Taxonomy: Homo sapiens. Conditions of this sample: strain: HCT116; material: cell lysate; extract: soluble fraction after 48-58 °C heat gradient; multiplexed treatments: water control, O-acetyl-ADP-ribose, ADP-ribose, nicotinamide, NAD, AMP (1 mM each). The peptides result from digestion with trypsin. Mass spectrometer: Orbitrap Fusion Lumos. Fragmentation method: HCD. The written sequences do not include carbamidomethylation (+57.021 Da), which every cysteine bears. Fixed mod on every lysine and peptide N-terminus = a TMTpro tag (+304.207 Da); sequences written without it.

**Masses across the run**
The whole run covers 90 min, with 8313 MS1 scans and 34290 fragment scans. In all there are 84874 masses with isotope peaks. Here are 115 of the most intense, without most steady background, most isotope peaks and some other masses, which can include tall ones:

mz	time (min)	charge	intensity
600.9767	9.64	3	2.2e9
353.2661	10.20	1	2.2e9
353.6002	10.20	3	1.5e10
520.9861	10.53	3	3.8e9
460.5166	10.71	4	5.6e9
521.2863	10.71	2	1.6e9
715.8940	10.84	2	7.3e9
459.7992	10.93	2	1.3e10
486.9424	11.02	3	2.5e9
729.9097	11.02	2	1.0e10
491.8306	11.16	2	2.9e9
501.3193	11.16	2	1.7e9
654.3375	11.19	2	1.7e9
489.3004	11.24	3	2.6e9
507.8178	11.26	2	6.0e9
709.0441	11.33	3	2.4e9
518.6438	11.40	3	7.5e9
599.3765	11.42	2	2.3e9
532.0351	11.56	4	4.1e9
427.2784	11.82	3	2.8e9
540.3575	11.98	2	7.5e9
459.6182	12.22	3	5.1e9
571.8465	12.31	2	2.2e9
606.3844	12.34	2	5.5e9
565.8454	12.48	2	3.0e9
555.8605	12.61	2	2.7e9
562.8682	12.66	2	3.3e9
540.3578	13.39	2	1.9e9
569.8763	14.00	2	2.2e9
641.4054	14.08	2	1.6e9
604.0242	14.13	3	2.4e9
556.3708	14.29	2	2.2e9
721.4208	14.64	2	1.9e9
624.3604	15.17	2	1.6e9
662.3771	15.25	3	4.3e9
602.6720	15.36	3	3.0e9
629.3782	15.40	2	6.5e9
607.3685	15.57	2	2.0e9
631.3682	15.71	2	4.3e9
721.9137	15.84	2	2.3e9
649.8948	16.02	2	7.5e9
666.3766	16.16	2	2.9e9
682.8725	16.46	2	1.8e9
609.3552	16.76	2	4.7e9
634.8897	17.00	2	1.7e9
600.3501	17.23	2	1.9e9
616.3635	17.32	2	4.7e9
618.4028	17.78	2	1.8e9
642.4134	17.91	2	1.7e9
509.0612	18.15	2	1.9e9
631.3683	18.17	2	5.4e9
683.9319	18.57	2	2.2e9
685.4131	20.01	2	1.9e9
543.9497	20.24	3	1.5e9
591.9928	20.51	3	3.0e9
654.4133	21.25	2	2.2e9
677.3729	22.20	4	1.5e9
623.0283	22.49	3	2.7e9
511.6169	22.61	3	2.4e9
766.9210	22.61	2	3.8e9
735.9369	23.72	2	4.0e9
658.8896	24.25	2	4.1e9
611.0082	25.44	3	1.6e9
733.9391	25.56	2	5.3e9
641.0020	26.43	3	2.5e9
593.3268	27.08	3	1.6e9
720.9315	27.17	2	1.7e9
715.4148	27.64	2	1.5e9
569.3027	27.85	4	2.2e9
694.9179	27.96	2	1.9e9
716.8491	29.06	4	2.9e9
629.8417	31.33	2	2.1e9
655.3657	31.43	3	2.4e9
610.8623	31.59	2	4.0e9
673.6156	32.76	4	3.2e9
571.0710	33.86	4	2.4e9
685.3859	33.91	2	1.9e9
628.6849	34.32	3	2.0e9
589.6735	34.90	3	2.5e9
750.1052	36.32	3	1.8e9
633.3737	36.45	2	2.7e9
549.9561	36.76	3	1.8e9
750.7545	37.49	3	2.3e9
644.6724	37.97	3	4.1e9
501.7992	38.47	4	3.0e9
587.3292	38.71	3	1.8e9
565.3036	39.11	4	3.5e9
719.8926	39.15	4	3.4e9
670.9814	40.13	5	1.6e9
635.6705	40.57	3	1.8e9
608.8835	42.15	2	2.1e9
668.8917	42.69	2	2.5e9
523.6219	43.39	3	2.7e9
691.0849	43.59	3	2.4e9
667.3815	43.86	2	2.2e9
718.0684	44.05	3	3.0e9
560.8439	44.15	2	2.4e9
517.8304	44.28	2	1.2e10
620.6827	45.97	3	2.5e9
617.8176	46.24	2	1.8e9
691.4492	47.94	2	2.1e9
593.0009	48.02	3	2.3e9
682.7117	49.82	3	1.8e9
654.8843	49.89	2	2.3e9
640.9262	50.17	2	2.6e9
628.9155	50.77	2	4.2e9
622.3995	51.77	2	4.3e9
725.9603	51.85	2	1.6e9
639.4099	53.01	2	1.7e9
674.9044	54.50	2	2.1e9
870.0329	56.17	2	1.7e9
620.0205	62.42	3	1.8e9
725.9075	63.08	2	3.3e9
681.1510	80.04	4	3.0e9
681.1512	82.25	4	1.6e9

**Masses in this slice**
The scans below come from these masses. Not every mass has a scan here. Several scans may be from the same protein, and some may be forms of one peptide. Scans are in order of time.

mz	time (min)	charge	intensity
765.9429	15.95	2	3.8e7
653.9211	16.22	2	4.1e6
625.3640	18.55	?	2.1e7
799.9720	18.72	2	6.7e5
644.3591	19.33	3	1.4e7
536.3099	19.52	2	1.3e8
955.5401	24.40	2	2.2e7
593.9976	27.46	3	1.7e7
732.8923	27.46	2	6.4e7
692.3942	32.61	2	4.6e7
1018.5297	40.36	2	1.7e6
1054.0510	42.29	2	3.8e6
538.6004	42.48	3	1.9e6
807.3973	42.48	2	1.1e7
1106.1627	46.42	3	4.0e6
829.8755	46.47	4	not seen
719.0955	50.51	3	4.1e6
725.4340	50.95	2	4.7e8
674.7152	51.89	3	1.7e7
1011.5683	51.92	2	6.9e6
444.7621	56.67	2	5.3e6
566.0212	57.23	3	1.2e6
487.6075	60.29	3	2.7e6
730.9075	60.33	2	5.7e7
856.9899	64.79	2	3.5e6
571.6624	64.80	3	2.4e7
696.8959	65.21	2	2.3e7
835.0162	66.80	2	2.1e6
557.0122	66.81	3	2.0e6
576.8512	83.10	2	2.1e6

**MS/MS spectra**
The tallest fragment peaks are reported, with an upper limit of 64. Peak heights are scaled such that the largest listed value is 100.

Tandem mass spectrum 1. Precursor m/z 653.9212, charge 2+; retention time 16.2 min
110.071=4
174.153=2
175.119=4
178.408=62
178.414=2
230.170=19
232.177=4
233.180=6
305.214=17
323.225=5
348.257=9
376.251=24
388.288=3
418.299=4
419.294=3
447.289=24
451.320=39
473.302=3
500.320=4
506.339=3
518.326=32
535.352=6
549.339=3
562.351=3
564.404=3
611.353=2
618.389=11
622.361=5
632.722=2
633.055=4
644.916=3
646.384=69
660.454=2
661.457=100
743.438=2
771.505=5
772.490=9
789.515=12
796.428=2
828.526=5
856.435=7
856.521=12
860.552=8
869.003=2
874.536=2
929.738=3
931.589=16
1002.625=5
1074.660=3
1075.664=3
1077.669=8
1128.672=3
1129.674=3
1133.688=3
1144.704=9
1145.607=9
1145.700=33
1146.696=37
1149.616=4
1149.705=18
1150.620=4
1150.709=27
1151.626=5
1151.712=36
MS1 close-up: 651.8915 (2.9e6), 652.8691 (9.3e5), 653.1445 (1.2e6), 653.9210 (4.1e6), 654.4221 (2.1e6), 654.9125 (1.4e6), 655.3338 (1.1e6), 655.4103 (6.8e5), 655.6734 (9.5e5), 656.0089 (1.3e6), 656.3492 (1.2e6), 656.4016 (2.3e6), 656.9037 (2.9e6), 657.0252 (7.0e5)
Proposed peptide: unknown

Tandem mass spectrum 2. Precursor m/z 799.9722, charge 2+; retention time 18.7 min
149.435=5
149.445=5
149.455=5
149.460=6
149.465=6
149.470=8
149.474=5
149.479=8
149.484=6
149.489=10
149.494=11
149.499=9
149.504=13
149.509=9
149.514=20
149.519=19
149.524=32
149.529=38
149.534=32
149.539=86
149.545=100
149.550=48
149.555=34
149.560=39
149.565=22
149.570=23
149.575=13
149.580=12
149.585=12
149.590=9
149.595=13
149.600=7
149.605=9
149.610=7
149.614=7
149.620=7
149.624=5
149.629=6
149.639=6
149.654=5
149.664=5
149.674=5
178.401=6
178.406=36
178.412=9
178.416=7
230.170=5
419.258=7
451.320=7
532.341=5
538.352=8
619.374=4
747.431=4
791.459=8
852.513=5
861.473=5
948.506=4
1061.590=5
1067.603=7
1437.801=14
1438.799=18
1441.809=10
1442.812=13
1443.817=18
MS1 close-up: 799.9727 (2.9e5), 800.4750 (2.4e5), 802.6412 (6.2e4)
Proposed peptide: NLSQNSLSK (90%)
Protein: Mitochondrial protein C2orf69 (C2orf69, Q8N8R5)
Assigned peaks: 419.258 b1, 451.320 y1, 532.341 b2, 538.352 y2, 619.374 b3, 747.431 b4, 791.459 p-NH3++, 852.513 y5, 861.473 b5, 948.506 b6, 1061.590 b7, 1067.603 y7

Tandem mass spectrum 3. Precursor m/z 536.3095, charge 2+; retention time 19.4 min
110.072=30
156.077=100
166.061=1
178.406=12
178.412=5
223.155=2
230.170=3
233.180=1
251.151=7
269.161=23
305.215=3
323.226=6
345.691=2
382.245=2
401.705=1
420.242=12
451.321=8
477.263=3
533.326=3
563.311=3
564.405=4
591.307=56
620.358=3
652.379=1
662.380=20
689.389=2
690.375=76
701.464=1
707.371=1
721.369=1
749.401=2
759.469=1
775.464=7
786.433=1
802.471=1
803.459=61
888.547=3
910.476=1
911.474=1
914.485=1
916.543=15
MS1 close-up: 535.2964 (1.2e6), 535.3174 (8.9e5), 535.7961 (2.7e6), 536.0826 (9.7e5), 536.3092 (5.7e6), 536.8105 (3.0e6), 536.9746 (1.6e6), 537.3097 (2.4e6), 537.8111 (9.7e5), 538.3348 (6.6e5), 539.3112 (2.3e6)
Proposed peptide: DGNVLLH (99%)
Protein: T-complex protein 1 subunit zeta (CCT6A, P40227)
Assigned peaks: 110.072 immonium H, 156.077 y1, 251.151 y2-H2O, 269.161 y2, 305.215 tag ion, 382.245 y3, 420.242 b1, 477.263 b2, 563.311 a3, 591.307 b3, 652.379 y6, 662.380 a4, 690.375 b4, 775.464 a5, 786.433 b5-NH3, 803.459 b5, 888.547 a6, 916.543 b6

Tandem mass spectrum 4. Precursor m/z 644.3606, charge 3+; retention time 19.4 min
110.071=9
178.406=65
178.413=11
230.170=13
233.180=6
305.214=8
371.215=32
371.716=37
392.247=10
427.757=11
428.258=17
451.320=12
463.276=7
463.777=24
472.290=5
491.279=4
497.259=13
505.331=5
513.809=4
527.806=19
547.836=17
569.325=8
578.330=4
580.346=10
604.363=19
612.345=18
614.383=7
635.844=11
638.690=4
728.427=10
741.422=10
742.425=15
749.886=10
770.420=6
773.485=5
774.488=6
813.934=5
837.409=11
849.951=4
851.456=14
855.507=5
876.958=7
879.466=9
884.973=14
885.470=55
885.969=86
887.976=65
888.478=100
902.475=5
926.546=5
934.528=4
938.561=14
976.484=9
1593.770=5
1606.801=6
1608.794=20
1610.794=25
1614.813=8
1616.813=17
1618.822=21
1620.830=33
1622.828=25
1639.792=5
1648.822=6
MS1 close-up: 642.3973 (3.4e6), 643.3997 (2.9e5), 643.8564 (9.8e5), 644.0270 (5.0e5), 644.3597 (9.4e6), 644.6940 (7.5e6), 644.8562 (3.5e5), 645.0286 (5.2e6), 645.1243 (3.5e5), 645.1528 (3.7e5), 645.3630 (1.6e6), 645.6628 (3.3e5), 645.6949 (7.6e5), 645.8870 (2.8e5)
Proposed peptide: SLGCDRPINYK (90%)
Protein: Prostaglandin reductase 3 (PTGR3, Q8N4Q0)
Assigned peaks: 305.214 tag ion, 392.247 b1, 451.320 y1, 497.259 b6++, 505.331 b2, 547.836 y6++, 614.383 y2, 638.690 p-NH3+++, 728.427 y3, 770.420 y10++, 837.409 b5, 938.561 y5, 976.484 b6-NH3

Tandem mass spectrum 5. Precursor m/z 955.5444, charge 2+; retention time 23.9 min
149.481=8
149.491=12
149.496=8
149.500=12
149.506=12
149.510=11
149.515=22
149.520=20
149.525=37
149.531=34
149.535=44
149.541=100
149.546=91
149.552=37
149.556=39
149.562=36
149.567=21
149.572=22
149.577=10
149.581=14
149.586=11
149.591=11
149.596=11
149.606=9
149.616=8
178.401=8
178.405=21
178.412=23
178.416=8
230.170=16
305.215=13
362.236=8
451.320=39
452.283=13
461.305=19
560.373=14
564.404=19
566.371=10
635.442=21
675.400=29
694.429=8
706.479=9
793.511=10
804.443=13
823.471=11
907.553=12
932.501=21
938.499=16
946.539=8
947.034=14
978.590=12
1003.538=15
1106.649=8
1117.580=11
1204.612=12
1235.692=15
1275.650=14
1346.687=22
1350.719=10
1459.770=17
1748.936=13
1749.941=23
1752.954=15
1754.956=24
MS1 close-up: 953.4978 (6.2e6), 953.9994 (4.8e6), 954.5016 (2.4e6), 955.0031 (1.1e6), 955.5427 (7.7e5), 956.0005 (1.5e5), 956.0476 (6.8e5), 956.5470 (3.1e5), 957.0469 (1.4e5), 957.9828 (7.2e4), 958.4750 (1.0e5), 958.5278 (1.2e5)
Proposed peptide: GVVDEQANSAALK (99%)
Protein: Protein phosphatase 1 regulatory subunit 21 (PPP1R21, Q6ZMI0)
Assigned peaks: 305.215 tag ion, 362.236 b1, 451.320 y1, 461.305 b2, 560.373 b3, 564.404 y2, 635.442 y3, 675.400 b4, 706.479 y4, 793.511 y5, 804.443 b5, 907.553 y6, 932.501 b6, 946.539 p-H2O++, 947.034 p-NH3++, 978.590 y7, 1003.538 b7, 1106.649 y8, 1117.580 b8, 1204.612 b9, 1235.692 y9, 1275.650 b10, 1346.687 b11, 1350.719 y10, 1459.770 b12

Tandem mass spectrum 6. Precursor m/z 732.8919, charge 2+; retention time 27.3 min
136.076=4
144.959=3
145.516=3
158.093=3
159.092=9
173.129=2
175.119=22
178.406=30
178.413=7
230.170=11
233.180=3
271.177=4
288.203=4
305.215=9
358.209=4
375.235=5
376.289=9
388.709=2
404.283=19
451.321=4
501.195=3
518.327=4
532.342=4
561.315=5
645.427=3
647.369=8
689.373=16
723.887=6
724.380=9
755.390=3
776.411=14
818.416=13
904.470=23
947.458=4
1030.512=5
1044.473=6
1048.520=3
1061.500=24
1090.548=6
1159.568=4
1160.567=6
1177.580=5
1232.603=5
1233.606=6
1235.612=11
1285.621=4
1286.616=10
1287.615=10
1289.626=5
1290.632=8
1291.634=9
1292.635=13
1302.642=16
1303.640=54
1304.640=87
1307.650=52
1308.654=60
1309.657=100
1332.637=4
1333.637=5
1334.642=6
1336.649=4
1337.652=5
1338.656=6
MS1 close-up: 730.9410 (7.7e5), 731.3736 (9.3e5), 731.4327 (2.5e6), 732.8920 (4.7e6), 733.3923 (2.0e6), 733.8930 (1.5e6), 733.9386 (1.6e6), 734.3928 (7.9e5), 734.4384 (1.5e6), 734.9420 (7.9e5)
Proposed peptide: VNEEQWSLR (99%)
Protein: E3 ubiquitin-protein ligase UBR5 (UBR5, O95071)
Assigned peaks: 158.093 y1-NH3, 159.092 immonium W, 175.119 y1, 271.177 y2-NH3, 288.203 y2, 305.215 tag ion, 358.209 y3-NH3, 375.235 y3, 376.289 a1, 404.283 b1, 501.195 int. NEEQ, 518.327 b2, 561.315 y4, 647.369 b3, 689.373 y5, 723.887 p-H2O++, 724.380 p-NH3++, 776.411 b4, 818.416 y6, 904.470 b5, 947.458 y7, 1044.473 y8-NH3, 1061.500 y8, 1090.548 b6, 1159.568 b7-H2O, 1177.580 b7

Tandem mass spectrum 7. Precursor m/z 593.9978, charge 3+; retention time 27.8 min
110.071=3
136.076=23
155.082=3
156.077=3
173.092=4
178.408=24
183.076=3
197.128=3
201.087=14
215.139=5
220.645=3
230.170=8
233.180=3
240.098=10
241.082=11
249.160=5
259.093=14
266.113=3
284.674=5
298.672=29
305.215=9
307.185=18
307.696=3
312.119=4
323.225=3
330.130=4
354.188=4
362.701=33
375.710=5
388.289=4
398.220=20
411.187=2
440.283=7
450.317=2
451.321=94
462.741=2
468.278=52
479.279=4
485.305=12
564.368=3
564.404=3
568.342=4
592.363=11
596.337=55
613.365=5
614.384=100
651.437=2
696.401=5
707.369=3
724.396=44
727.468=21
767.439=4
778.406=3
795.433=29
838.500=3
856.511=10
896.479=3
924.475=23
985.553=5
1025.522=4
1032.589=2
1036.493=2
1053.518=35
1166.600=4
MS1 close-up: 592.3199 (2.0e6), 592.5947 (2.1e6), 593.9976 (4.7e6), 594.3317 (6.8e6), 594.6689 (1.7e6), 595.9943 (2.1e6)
Proposed peptide: YQQAEELYK (99%)
Protein: Kinesin light chain 3 (KLC3, Q6P597)
Assigned peaks: 136.076 immonium Y, 173.092 int. AE-CO, 183.076 int. AE-H2O, 201.087 int. AE, 241.082 int. EE-H2O, 259.093 int. EE, 305.215 tag ion, 307.696 y2++, 312.119 int. AEE-H2O, 330.130 int. AEE, 440.283 a1, 451.321 y1, 468.278 b1, 568.342 a2, 596.337 b2, 614.384 y2, 696.401 a3, 707.369 b3-NH3, 724.396 b3, 727.468 y3, 767.439 a4, 778.406 b4-NH3, 795.433 b4, 838.500 y4-H2O, 856.511 y4, 896.479 a5, 924.475 b5, 985.553 y5, 1025.522 a6, 1036.493 b6-NH3, 1053.518 b6, 1166.600 b7

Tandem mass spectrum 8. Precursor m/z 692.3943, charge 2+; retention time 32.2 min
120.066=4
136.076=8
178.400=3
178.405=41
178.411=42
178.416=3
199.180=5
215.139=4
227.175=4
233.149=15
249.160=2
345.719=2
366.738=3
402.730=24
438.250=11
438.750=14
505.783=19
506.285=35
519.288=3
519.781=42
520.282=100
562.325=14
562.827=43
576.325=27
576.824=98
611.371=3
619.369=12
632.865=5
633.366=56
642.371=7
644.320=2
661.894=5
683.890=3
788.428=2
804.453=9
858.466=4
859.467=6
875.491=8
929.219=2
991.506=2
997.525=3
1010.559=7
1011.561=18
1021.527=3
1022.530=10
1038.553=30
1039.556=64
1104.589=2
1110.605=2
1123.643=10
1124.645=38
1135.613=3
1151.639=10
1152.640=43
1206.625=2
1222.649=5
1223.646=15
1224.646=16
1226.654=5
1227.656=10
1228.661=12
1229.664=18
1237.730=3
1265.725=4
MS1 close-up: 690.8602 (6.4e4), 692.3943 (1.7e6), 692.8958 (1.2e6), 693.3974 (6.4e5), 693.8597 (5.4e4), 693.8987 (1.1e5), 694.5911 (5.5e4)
Proposed peptide: RVEDAYILT (95%)
Protein: T-complex protein 1 subunit zeta (CCT6A, P40227)
Assigned peaks: 120.066 y1, 136.076 immonium Y, 215.139 y2-H2O, 233.149 y2, 402.730 b4++, 438.250 b5++, 519.781 b6++, 562.325 y5-H2O, 576.325 b7++, 632.865 b8++, 804.453 b4, 858.466 b5-NH3, 875.491 b5, 1010.559 a6, 1021.527 b6-NH3, 1038.553 b6, 1123.643 a7, 1151.639 b7

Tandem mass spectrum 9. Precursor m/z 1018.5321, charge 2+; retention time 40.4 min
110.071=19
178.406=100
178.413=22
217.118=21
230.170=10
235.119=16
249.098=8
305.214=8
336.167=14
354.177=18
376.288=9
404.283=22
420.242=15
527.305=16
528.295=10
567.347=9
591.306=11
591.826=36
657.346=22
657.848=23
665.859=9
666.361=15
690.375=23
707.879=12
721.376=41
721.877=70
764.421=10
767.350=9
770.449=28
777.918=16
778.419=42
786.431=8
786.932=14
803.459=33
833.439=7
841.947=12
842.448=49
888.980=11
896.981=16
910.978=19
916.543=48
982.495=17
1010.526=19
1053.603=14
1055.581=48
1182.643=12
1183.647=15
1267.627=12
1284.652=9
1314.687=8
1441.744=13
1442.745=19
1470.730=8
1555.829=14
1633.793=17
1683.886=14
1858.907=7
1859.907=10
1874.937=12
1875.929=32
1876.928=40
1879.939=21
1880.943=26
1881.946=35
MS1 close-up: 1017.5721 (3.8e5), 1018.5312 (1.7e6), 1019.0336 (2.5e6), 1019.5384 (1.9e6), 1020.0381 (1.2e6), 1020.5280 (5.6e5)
Against scan 3, the neutral mass is about 964.45 Da heavier. Shared peaks include that scan's b1, b3, b4, b5 and b6.
Proposed peptide: DGNVLLHEMQIQHPT (99%)
Protein: T-complex protein 1 subunit zeta (CCT6A, P40227)
Assigned peaks: 110.071 immonium H, 217.118 y2, 305.214 tag ion, 336.167 y3-H2O, 354.177 y3, 420.242 b1, 527.305 b7++, 591.306 b3, 591.826 b8++, 657.346 b9++, 657.848 b9++ M+1, 690.375 b4, 721.376 b10++, 721.877 b10++ M+1, 777.918 b11++, 786.431 b5-NH3, 803.459 b5, 833.439 b12-NH3++, 841.947 b12++, 916.543 b6, 1053.603 b7, 1182.643 b8, 1183.647 b8 M+1, 1441.744 b10, 1442.745 b10 M+1

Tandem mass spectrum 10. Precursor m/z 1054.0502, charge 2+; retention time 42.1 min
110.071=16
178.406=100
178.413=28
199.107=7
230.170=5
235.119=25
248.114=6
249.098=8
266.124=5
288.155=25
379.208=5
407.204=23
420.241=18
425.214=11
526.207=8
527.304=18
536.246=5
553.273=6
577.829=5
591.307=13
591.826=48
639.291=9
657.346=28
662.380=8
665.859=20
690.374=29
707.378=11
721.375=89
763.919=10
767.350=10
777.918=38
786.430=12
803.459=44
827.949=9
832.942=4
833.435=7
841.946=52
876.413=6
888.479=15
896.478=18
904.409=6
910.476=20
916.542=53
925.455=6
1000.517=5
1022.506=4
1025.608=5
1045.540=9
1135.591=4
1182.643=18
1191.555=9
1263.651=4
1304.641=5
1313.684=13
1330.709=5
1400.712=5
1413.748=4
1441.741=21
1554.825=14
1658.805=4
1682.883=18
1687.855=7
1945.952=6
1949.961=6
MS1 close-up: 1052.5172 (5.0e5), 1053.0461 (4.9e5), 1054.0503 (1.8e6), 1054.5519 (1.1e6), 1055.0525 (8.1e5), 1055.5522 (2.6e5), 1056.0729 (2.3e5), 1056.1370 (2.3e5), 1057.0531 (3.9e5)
Relative to scan 9, this peptide measures about 71.04 Da heavier. Shared peaks include that scan's b6, b8, b8++, b9++, b10, b10++, b11++ and b12++. Moved by the same mass: that scan's y2 to 288.155 (y3 here), y3 to 425.214 (y4 here).
Proposed peptide: DGNVLLHEMQIQHPTA (99%)
Protein: T-complex protein 1 subunit zeta (CCT6A, P40227)
Assigned peaks: 110.071 immonium H, 199.107 int. PT, 235.119 int. HP, 266.124 int. QH, 288.155 y3, 379.208 int. IQH, 407.204 y4-H2O, 420.241 b1, 425.214 y4, 526.207 int. HEMQ, 536.246 y5-NH3, 553.273 y5, 591.307 b3, 591.826 b8++, 657.346 b9++, 662.380 a4, 690.374 b4, 721.375 b10++, 777.918 b11++, 786.430 b5-NH3, 803.459 b5, 832.942 b12-H2O++, 833.435 b12-NH3++, 841.946 b12++, 910.476 b13++, 916.542 b6, 925.455 y8, 1000.517 b15-H2O++, 1045.540 p-NH3++, 1182.643 b8, 1191.555 y10, 1304.641 y11, 1313.684 b9, 1413.748 a10, 1441.741 b10, 1554.825 b11, 1682.883 b12, 1687.855 y15

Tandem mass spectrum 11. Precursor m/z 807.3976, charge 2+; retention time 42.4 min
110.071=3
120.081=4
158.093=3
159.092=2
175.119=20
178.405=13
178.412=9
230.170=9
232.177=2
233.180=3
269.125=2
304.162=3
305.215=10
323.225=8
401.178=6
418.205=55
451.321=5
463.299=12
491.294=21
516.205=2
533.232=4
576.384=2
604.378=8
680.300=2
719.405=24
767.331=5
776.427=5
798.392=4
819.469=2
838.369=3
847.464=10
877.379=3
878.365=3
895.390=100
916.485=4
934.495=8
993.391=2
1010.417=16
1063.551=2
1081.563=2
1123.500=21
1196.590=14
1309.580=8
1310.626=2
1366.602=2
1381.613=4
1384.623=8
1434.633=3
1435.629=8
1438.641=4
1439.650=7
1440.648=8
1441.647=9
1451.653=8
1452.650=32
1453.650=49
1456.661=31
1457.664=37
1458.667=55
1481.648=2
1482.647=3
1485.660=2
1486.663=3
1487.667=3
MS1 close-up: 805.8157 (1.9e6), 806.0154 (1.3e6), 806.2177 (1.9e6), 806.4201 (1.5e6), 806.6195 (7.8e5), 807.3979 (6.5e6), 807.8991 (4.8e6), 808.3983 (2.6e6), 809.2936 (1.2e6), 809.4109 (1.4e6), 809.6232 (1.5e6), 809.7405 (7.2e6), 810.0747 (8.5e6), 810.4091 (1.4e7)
Proposed peptide: WLDGASFDNER (99%)
Protein: E3 ubiquitin-protein ligase UBR5 (UBR5, O95071)
Assigned peaks: 120.081 immonium F, 158.093 y1-NH3, 159.092 immonium W, 175.119 y1, 304.162 y2, 305.215 tag ion, 401.178 y3-NH3, 418.205 y3, 463.299 a1, 491.294 b1, 516.205 y4-NH3, 533.232 y4, 576.384 a2, 604.378 b2, 680.300 y5, 719.405 b3, 767.331 y6, 776.427 b4, 798.392 p-H2O++, 819.469 a5, 838.369 y7, 847.464 b5, 877.379 y8-H2O, 878.365 y8-NH3, 895.390 y8, 916.485 b6-H2O, 934.495 b6, 993.391 y9-NH3, 1010.417 y9, 1063.551 b7-H2O, 1081.563 b7, 1123.500 y10, 1196.590 b8, 1310.626 b9

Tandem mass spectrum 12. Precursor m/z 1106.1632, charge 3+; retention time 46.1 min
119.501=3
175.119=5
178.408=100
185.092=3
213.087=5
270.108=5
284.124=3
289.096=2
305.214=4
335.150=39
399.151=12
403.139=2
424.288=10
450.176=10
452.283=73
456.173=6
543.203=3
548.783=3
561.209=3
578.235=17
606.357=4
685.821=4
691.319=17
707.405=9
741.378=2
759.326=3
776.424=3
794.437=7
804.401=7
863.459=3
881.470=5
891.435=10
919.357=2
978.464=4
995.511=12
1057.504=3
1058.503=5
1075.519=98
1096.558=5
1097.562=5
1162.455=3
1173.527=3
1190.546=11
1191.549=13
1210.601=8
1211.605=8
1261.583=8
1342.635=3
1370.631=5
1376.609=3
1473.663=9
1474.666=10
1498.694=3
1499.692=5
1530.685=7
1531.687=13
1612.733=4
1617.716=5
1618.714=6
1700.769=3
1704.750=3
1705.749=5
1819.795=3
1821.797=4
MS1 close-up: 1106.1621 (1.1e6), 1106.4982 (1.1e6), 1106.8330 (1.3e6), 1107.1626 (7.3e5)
Proposed peptide: FPGTSSNTNCQNSSGPDADPSSLLQDCR (99%)
Protein: E3 ubiquitin-protein ligase UBR5 (UBR5, O95071)
Assigned peaks: 175.119 y1, 185.092 int. PS, 213.087 int. PD, 270.108 int. GPD, 284.124 int. PDA, 289.096 int. CQ, 305.214 tag ion, 335.150 y2, 399.151 int. PDAD, 403.139 int. NCQ, 424.288 a1, 450.176 y3, 452.283 b1, 561.209 y4-NH3, 578.235 y4, 606.357 b3, 691.319 y5, 707.405 b4, 776.424 b5-H2O, 794.437 b5, 804.401 y6, 863.459 b6-H2O, 881.470 b6, 891.435 y7, 978.464 y8, 995.511 b7, 1057.504 y9-H2O, 1075.519 y9, 1096.558 b8, 1097.562 b8 M+1, 1173.527 y10-NH3, 1190.546 y10, 1191.549 y10 M+1, 1210.601 b9, 1211.605 b9 M+1, 1261.583 y11, 1342.635 a10, 1370.631 b10, 1376.609 y12, 1473.663 y13, 1474.666 y13 M+1, 1498.694 b11, 1499.692 b11 M+1, 1530.685 y14, 1531.687 y14 M+1, 1612.733 b12, 1617.716 y15, 1618.714 y15 M+1, 1704.750 y16, 1705.749 y16 M+1

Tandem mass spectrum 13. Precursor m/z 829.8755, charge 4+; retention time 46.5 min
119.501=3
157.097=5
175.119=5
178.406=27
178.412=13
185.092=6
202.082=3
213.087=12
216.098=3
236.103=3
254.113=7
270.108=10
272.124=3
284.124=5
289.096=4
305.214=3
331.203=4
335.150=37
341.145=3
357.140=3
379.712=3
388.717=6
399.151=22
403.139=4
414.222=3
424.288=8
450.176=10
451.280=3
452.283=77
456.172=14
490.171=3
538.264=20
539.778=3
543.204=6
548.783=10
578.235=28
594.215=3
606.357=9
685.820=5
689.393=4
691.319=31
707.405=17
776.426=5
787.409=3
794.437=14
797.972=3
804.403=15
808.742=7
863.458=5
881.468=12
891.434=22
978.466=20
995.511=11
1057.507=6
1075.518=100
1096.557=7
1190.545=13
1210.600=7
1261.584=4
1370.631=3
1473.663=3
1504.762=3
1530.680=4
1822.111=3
Same neutral mass as scan 12, at another charge and at about the same time. Shared peaks include that scan's y6, y7, y8, y9, y10, y11, y13 and y14.
Proposed peptide: FPGTSSNTNCQNSSGPDADPSSLLQDCR (99%)
Protein: E3 ubiquitin-protein ligase UBR5 (UBR5, O95071)
Assigned peaks: 157.097 int. PS-CO, 175.119 y1, 185.092 int. PS, 202.082 int. SN, 213.087 int. PD, 216.098 int. NT, 254.113 int. PSS-H2O, 270.108 int. GPD, 272.124 int. PSS, 284.124 int. PDA, 289.096 int. CQ, 305.214 tag ion, 335.150 y2, 341.145 int. GPDA, 357.140 int. SGPD, 399.151 int. PDAD, 403.139 int. NCQ, 424.288 a1, 450.176 y3, 452.283 b1, 490.171 int. NTNC, 538.264 y9++, 578.235 y4, 606.357 b3, 689.393 b4-H2O, 691.319 y5, 707.405 b4, 776.426 b5-H2O, 794.437 b5, 804.403 y6, 863.458 b6-H2O, 881.468 b6, 891.434 y7, 978.466 y8, 995.511 b7, 1057.507 y9-H2O, 1075.518 y9, 1096.557 b8, 1190.545 y10, 1210.600 b9, 1261.584 y11, 1370.631 b10, 1473.663 y13, 1530.680 y14

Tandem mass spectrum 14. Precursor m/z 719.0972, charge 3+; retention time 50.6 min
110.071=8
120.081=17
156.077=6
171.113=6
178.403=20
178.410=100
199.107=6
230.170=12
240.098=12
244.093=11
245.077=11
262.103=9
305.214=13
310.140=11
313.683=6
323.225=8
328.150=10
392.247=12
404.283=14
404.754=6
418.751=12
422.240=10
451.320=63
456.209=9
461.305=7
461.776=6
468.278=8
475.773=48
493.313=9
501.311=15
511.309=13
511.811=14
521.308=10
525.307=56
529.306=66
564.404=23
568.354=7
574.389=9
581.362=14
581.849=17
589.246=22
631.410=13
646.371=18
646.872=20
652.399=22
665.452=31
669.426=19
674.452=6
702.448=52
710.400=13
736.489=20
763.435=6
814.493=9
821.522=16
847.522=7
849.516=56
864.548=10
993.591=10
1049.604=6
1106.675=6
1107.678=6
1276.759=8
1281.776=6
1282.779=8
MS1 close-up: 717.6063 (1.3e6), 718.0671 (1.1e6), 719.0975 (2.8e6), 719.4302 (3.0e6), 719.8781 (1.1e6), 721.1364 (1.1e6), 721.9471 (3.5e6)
Proposed peptide: SHPPLNVLEQATIK (99%)
Protein: E3 ubiquitin-protein ligase UBR5 (UBR5, O95071)
Assigned peaks: 110.071 immonium H, 305.214 tag ion, 313.683 b3++, 392.247 b1, 418.751 b5++, 422.240 int. PPLN, 451.320 y1, 475.773 b6++, 501.311 a2, 521.308 int. PPLNV, 525.307 b7++, 529.306 b2, 564.404 y2, 581.849 b8++, 646.371 b9++, 646.872 b9++ M+1, 665.452 y3, 710.400 b10++, 736.489 y4, 847.522 y5-NH3, 864.548 y5, 993.591 y6, 1049.604 b7, 1106.675 y7, 1107.678 y7 M+1

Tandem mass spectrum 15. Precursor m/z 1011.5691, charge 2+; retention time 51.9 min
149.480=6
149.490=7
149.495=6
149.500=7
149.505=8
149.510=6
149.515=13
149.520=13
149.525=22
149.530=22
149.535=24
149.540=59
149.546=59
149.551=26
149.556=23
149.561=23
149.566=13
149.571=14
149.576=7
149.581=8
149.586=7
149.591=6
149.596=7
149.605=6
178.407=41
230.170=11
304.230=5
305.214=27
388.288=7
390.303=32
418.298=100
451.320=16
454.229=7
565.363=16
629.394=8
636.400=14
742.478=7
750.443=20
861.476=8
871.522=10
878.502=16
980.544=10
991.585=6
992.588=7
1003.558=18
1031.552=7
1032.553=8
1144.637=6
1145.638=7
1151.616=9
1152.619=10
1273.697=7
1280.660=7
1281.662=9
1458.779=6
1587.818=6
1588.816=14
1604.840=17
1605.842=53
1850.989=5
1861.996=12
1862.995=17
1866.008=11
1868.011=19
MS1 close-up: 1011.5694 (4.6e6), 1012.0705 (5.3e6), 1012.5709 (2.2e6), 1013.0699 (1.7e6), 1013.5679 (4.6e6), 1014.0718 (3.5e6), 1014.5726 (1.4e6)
Proposed peptide: LPNLECIQNANK (99%)
Protein: E3 ubiquitin-protein ligase UBR5 (UBR5, O95071)
Assigned peaks: 305.214 tag ion, 390.303 a1, 418.298 b1, 451.320 y1, 454.229 int. PNLE, 565.363 y2, 629.394 b3, 636.400 y3, 742.478 b4, 750.443 y4, 861.476 y5-NH3, 871.522 b5, 878.502 y5, 991.585 y6, 992.588 y6 M+1, 1003.558 a6, 1031.552 b6, 1032.553 b6 M+1, 1144.637 b7, 1145.638 b7 M+1, 1151.616 y7, 1152.619 y7 M+1, 1280.660 y8, 1281.662 y8 M+1, 1587.818 y11-NH3, 1604.840 y11

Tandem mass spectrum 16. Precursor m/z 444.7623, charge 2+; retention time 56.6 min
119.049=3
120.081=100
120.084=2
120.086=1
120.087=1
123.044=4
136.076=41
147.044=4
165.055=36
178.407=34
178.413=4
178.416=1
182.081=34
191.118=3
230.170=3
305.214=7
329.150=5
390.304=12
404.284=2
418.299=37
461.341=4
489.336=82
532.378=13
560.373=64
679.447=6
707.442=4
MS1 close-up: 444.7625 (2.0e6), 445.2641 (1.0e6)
Proposed peptide: no confident match

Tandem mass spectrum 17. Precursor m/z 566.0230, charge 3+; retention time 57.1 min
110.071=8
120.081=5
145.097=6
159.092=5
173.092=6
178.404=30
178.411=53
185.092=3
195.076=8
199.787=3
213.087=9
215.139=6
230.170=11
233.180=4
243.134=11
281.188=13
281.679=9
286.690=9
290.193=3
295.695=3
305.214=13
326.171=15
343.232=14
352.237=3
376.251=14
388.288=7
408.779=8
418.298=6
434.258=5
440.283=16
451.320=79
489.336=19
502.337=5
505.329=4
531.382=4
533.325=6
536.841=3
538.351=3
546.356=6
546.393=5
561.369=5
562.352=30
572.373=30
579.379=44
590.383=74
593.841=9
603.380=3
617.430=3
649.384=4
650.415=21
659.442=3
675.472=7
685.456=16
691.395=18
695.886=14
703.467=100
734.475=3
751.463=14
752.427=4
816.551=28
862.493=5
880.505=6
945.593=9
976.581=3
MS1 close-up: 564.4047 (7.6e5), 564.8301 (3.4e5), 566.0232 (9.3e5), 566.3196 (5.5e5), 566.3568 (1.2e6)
Proposed peptide: AITILETAQK (99%)
Protein: E3 ubiquitin-protein ligase UBR5 (UBR5, O95071)
Assigned peaks: 145.097 int. TA-CO, 173.092 int. TA, 215.139 int. IT, 243.134 int. LE, 281.679 y2-NH3++, 290.193 y2++, 305.214 tag ion, 376.251 b1, 451.320 y1, 489.336 b2, 561.369 y2-H2O, 562.352 y2-NH3, 572.373 b3-H2O, 579.379 y2, 590.383 b3, 650.415 y3, 675.472 a4, 685.456 b4-H2O, 703.467 b4, 751.463 y4, 816.551 b5, 862.493 y5-H2O, 880.505 y5, 945.593 b6

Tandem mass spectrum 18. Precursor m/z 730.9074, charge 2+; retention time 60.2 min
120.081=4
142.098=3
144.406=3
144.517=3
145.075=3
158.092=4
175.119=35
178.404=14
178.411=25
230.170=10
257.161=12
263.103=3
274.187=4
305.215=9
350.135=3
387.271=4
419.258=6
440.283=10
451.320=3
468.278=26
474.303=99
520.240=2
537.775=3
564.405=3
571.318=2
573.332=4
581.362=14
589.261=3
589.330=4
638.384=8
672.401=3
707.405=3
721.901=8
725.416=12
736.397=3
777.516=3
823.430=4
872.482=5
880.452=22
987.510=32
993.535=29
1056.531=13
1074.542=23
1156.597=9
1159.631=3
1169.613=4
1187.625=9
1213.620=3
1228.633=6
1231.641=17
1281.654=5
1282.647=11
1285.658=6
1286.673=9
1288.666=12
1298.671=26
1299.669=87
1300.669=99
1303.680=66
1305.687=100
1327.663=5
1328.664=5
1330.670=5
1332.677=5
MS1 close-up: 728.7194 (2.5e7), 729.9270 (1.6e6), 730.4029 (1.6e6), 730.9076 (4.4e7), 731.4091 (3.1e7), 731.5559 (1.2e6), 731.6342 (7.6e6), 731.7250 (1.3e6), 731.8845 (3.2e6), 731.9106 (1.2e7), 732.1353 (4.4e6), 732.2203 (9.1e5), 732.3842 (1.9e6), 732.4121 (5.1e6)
Proposed peptide: YLGSFDSIVR (99%)
Protein: 3-ketodihydrosphingosine reductase (KDSR, Q06136)
Assigned peaks: 120.081 immonium F, 158.092 y1-NH3, 175.119 y1, 257.161 y2-NH3, 263.103 int. FD, 274.187 y2, 305.215 tag ion, 350.135 int. SFD, 387.271 y3, 440.283 a1, 468.278 b1, 474.303 y4, 571.318 y5-H2O, 581.362 b2, 589.330 y5, 638.384 b3, 707.405 b4-H2O, 721.901 p-H2O++, 725.416 b4, 736.397 y6, 823.430 y7, 872.482 b5, 880.452 y8, 987.510 b6, 993.535 y9, 1056.531 b7-H2O, 1074.542 b7, 1159.631 a8, 1169.613 b8-H2O, 1187.625 b8

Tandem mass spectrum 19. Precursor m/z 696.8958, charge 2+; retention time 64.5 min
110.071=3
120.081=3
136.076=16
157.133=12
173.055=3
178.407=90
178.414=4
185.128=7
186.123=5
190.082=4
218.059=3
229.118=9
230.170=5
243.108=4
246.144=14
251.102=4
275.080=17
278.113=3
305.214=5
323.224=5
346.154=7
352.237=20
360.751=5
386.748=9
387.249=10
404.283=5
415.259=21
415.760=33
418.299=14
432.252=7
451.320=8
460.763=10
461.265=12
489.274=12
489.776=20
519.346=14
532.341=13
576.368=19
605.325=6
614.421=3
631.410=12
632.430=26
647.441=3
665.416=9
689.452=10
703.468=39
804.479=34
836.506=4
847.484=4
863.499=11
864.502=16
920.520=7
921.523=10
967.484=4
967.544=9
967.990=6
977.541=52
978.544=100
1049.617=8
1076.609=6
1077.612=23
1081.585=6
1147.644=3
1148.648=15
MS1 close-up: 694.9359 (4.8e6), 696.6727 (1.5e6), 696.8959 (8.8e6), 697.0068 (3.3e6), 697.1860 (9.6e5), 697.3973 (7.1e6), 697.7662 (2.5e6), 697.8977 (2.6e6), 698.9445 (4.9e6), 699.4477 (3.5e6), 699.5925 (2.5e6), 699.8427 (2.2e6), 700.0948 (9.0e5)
Proposed peptide: LTLACGGVALN (99%)
Protein: T-complex protein 1 subunit zeta (CCT6A, P40227)
Assigned peaks: 229.118 y2-NH3, 246.144 y2, 275.080 int. CGG, 305.214 tag ion, 418.299 b1, 519.346 b2, 614.421 b3-H2O, 632.430 b3, 703.468 b4, 863.499 b5, 920.520 b6, 977.541 b7, 1076.609 b8, 1147.644 b9

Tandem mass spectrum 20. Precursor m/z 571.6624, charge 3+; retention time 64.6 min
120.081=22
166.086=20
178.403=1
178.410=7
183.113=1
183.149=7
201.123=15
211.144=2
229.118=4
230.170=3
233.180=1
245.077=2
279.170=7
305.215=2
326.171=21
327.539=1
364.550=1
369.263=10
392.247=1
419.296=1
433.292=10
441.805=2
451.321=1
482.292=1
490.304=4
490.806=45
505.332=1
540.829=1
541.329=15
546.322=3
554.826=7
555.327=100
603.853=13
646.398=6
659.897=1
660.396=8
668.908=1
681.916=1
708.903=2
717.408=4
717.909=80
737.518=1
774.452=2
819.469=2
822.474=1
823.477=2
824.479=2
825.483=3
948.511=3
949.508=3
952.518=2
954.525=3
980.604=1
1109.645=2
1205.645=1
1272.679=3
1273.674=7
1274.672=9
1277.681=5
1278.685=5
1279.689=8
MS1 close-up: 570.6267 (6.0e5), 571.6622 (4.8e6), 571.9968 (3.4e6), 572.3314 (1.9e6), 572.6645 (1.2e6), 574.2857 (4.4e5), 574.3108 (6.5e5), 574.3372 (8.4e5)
Proposed peptide: KQDEPIDLF (99%)
Protein: T-complex protein 1 subunit zeta (CCT6A, P40227)
Assigned peaks: 120.081 immonium F, 166.086 y1, 183.149 int. PI-CO, 201.123 int. ID-CO, 211.144 int. PI, 229.118 int. ID, 245.077 int. DE, 279.170 y2, 305.215 tag ion, 326.171 int. PID, 369.263 b1++, 433.292 b2++, 482.292 b3-NH3++, 490.806 b3++, 546.322 b4-H2O++, 555.327 b4++, 603.853 b5++, 660.396 b6++, 708.903 b7-H2O++, 717.909 b7++, 737.518 b1, 774.452 b8++, 980.604 b3, 1109.645 b4

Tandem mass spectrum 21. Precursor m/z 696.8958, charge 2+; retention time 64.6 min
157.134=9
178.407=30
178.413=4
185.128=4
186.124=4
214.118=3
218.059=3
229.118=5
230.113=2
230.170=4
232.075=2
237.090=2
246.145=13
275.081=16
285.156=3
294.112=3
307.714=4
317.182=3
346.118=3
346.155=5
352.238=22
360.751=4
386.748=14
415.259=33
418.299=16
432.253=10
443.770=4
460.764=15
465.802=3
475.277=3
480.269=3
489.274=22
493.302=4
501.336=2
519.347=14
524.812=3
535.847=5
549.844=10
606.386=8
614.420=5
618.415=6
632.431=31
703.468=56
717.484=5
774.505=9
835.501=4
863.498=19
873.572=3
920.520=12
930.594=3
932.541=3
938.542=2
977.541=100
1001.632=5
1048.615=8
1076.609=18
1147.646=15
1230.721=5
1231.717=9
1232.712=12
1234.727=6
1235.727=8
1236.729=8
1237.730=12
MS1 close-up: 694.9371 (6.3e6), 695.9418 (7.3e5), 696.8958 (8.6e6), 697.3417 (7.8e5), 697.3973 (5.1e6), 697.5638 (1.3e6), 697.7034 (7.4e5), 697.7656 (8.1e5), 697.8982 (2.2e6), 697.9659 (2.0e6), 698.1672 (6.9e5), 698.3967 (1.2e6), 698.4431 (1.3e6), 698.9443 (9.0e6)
Same precursor as scan 19 and at about the same time. Shared peaks include scan 19's b3, b4, b5, b6, b7, b8, b9 and y2.
Proposed peptide: LTLACGGVALN (99%)
Protein: T-complex protein 1 subunit zeta (CCT6A, P40227)
Assigned peaks: 157.134 int. LA-CO, 185.128 int. LA, 214.118 int. GGV, 218.059 int. CG, 229.118 y2-NH3, 232.075 int. AC, 246.145 y2, 275.081 int. CGG, 285.156 int. GGVA, 317.182 y3, 346.118 int. ACGG, 418.299 b1, 501.336 b2-H2O, 519.347 b2, 614.420 b3-H2O, 632.431 b3, 703.468 b4, 835.501 a5, 863.498 b5, 920.520 b6, 977.541 b7, 1048.615 a8, 1076.609 b8, 1147.646 b9

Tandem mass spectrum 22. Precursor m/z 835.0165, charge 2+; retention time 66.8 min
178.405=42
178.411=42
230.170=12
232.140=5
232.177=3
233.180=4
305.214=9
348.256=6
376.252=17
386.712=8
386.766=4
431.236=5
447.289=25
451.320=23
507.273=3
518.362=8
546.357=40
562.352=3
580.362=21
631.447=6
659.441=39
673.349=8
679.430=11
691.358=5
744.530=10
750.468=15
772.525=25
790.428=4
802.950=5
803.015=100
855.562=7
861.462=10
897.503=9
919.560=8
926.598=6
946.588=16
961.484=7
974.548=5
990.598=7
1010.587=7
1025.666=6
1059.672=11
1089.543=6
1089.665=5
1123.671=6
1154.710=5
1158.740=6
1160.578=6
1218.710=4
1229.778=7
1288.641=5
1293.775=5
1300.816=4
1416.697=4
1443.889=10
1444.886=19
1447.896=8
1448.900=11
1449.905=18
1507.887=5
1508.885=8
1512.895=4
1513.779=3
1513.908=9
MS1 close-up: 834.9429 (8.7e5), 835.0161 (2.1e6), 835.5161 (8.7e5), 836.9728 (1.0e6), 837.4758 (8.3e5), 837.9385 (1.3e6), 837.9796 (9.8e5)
Proposed peptide: AAVIIM(ox)AVEK (99%)
Protein: E3 ubiquitin-protein ligase UBR5 (UBR5, O95071)
Assigned peaks: 305.214 tag ion, 348.256 a1, 376.252 b1, 447.289 b2, 451.320 y1, 518.362 a3, 546.357 b3, 562.352 y2-H2O, 580.362 y2, 631.447 a4, 659.441 b4, 679.430 y3, 744.530 a5, 750.468 y4, 772.525 b5, 803.015 p-CH4SO++, 855.562 b6-CH4SO, 897.503 y5, 919.560 b6, 926.598 b7-CH4SO, 946.588 y6-CH4SO, 990.598 b7, 1010.587 y6, 1025.666 b8-CH4SO, 1059.672 y7-CH4SO, 1089.665 b8, 1123.671 y7, 1154.710 b9-CH4SO, 1158.740 y8-CH4SO, 1218.710 b9, 1229.778 y9-CH4SO, 1293.775 y9

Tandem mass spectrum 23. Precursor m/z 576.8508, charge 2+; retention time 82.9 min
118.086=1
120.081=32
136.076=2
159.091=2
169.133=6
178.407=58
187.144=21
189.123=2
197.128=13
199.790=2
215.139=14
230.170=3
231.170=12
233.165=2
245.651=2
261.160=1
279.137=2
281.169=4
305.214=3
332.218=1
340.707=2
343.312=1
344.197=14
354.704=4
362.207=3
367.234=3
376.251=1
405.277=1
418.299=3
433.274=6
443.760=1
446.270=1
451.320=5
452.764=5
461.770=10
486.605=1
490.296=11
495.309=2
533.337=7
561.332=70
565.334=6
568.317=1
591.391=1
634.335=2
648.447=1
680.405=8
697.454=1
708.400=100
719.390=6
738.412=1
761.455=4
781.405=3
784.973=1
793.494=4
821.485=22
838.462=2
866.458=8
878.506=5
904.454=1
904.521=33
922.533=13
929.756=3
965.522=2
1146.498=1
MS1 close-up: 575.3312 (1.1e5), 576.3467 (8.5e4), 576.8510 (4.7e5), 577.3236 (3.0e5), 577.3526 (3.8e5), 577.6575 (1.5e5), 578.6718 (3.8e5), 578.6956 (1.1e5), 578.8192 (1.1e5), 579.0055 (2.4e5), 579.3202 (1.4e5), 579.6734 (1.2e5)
Proposed peptide: QGAFITLV (99%)
Protein: 3-ketodihydrosphingosine reductase (KDSR, Q06136)
Assigned peaks: 118.086 y1, 120.081 immonium F, 187.144 int. IT-CO, 197.128 int. IT-H2O, 215.139 int. IT, 231.170 y2, 233.165 int. FI-CO, 261.160 int. FI, 305.214 tag ion, 332.218 y3, 344.197 int. FIT-H2O, 362.207 int. FIT, 405.277 a1, 433.274 b1, 490.296 b2, 533.337 a3, 561.332 b3, 680.405 a4, 708.400 b4, 793.494 a5, 821.485 b5, 904.521 b6-H2O, 922.533 b6

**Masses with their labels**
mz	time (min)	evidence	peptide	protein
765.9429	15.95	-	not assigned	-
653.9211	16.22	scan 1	not assigned	-
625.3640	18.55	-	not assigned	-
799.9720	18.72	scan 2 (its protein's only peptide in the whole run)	NLSQNSLSK	C2orf69 (rests on one peptide)
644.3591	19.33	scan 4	SLGCDRPINYK	PTGR3
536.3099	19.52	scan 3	DGNVLLH	CCT6A
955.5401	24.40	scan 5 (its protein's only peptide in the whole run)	GVVDEQANSAALK	PPP1R21 (rests on one peptide)
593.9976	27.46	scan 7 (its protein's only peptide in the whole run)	YQQAEELYK	KLC3 (rests on one peptide)
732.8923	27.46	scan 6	VNEEQWSLR	UBR5
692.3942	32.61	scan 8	RVEDAYILT	CCT6A
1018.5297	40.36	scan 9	DGNVLLHEMQIQHPT	CCT6A
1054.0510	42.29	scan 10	DGNVLLHEMQIQHPTA	CCT6A
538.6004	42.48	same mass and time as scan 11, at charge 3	WLDGASFDNER	UBR5
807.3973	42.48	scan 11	WLDGASFDNER	UBR5
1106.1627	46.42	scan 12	FPGTSSNTNCQNSSGPDADPSSLLQDCR	UBR5
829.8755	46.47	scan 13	FPGTSSNTNCQNSSGPDADPSSLLQDCR	UBR5
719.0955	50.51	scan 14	SHPPLNVLEQATIK	UBR5
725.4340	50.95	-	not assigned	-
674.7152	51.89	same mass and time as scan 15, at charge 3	LPNLECIQNANK	UBR5
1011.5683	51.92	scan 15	LPNLECIQNANK	UBR5
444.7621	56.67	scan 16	not assigned	-
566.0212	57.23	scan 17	AITILETAQK	UBR5
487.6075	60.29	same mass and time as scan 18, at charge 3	YLGSFDSIVR	KDSR
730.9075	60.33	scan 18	YLGSFDSIVR	KDSR
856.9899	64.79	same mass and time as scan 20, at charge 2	KQDEPIDLF	CCT6A
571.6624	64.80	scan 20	KQDEPIDLF	CCT6A
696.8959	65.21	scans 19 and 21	LTLACGGVALN	CCT6A
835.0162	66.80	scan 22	AAVIIM(ox)AVEK	UBR5
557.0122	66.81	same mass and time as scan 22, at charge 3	AAVIIM(ox)AVEK	UBR5
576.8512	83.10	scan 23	QGAFITLV	KDSR

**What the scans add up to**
- Scans 3, 8, 9, 10, 19, 20 and 21: 6 peptides of T-complex protein 1 subunit zeta (CCT6A, P40227). These scans cover residues 59-74, 181-189, 224-232 and 324-334 of its 531 residues.
- Scans 6, 11, 12, 13, 14, 15, 17 and 22: 7 peptides of E3 ubiquitin-protein ligase UBR5 (UBR5, O95071). These scans cover residues 36-49, 322-332, 646-654, 682-709, 864-873, 1129-1138 and 2309-2320 of its 2799 residues.
- Scans 18 and 23: 2 peptides of 3-ketodihydrosphingosine reductase (KDSR, Q06136). These scans cover residues 55-62 and 307-316 of its 332 residues.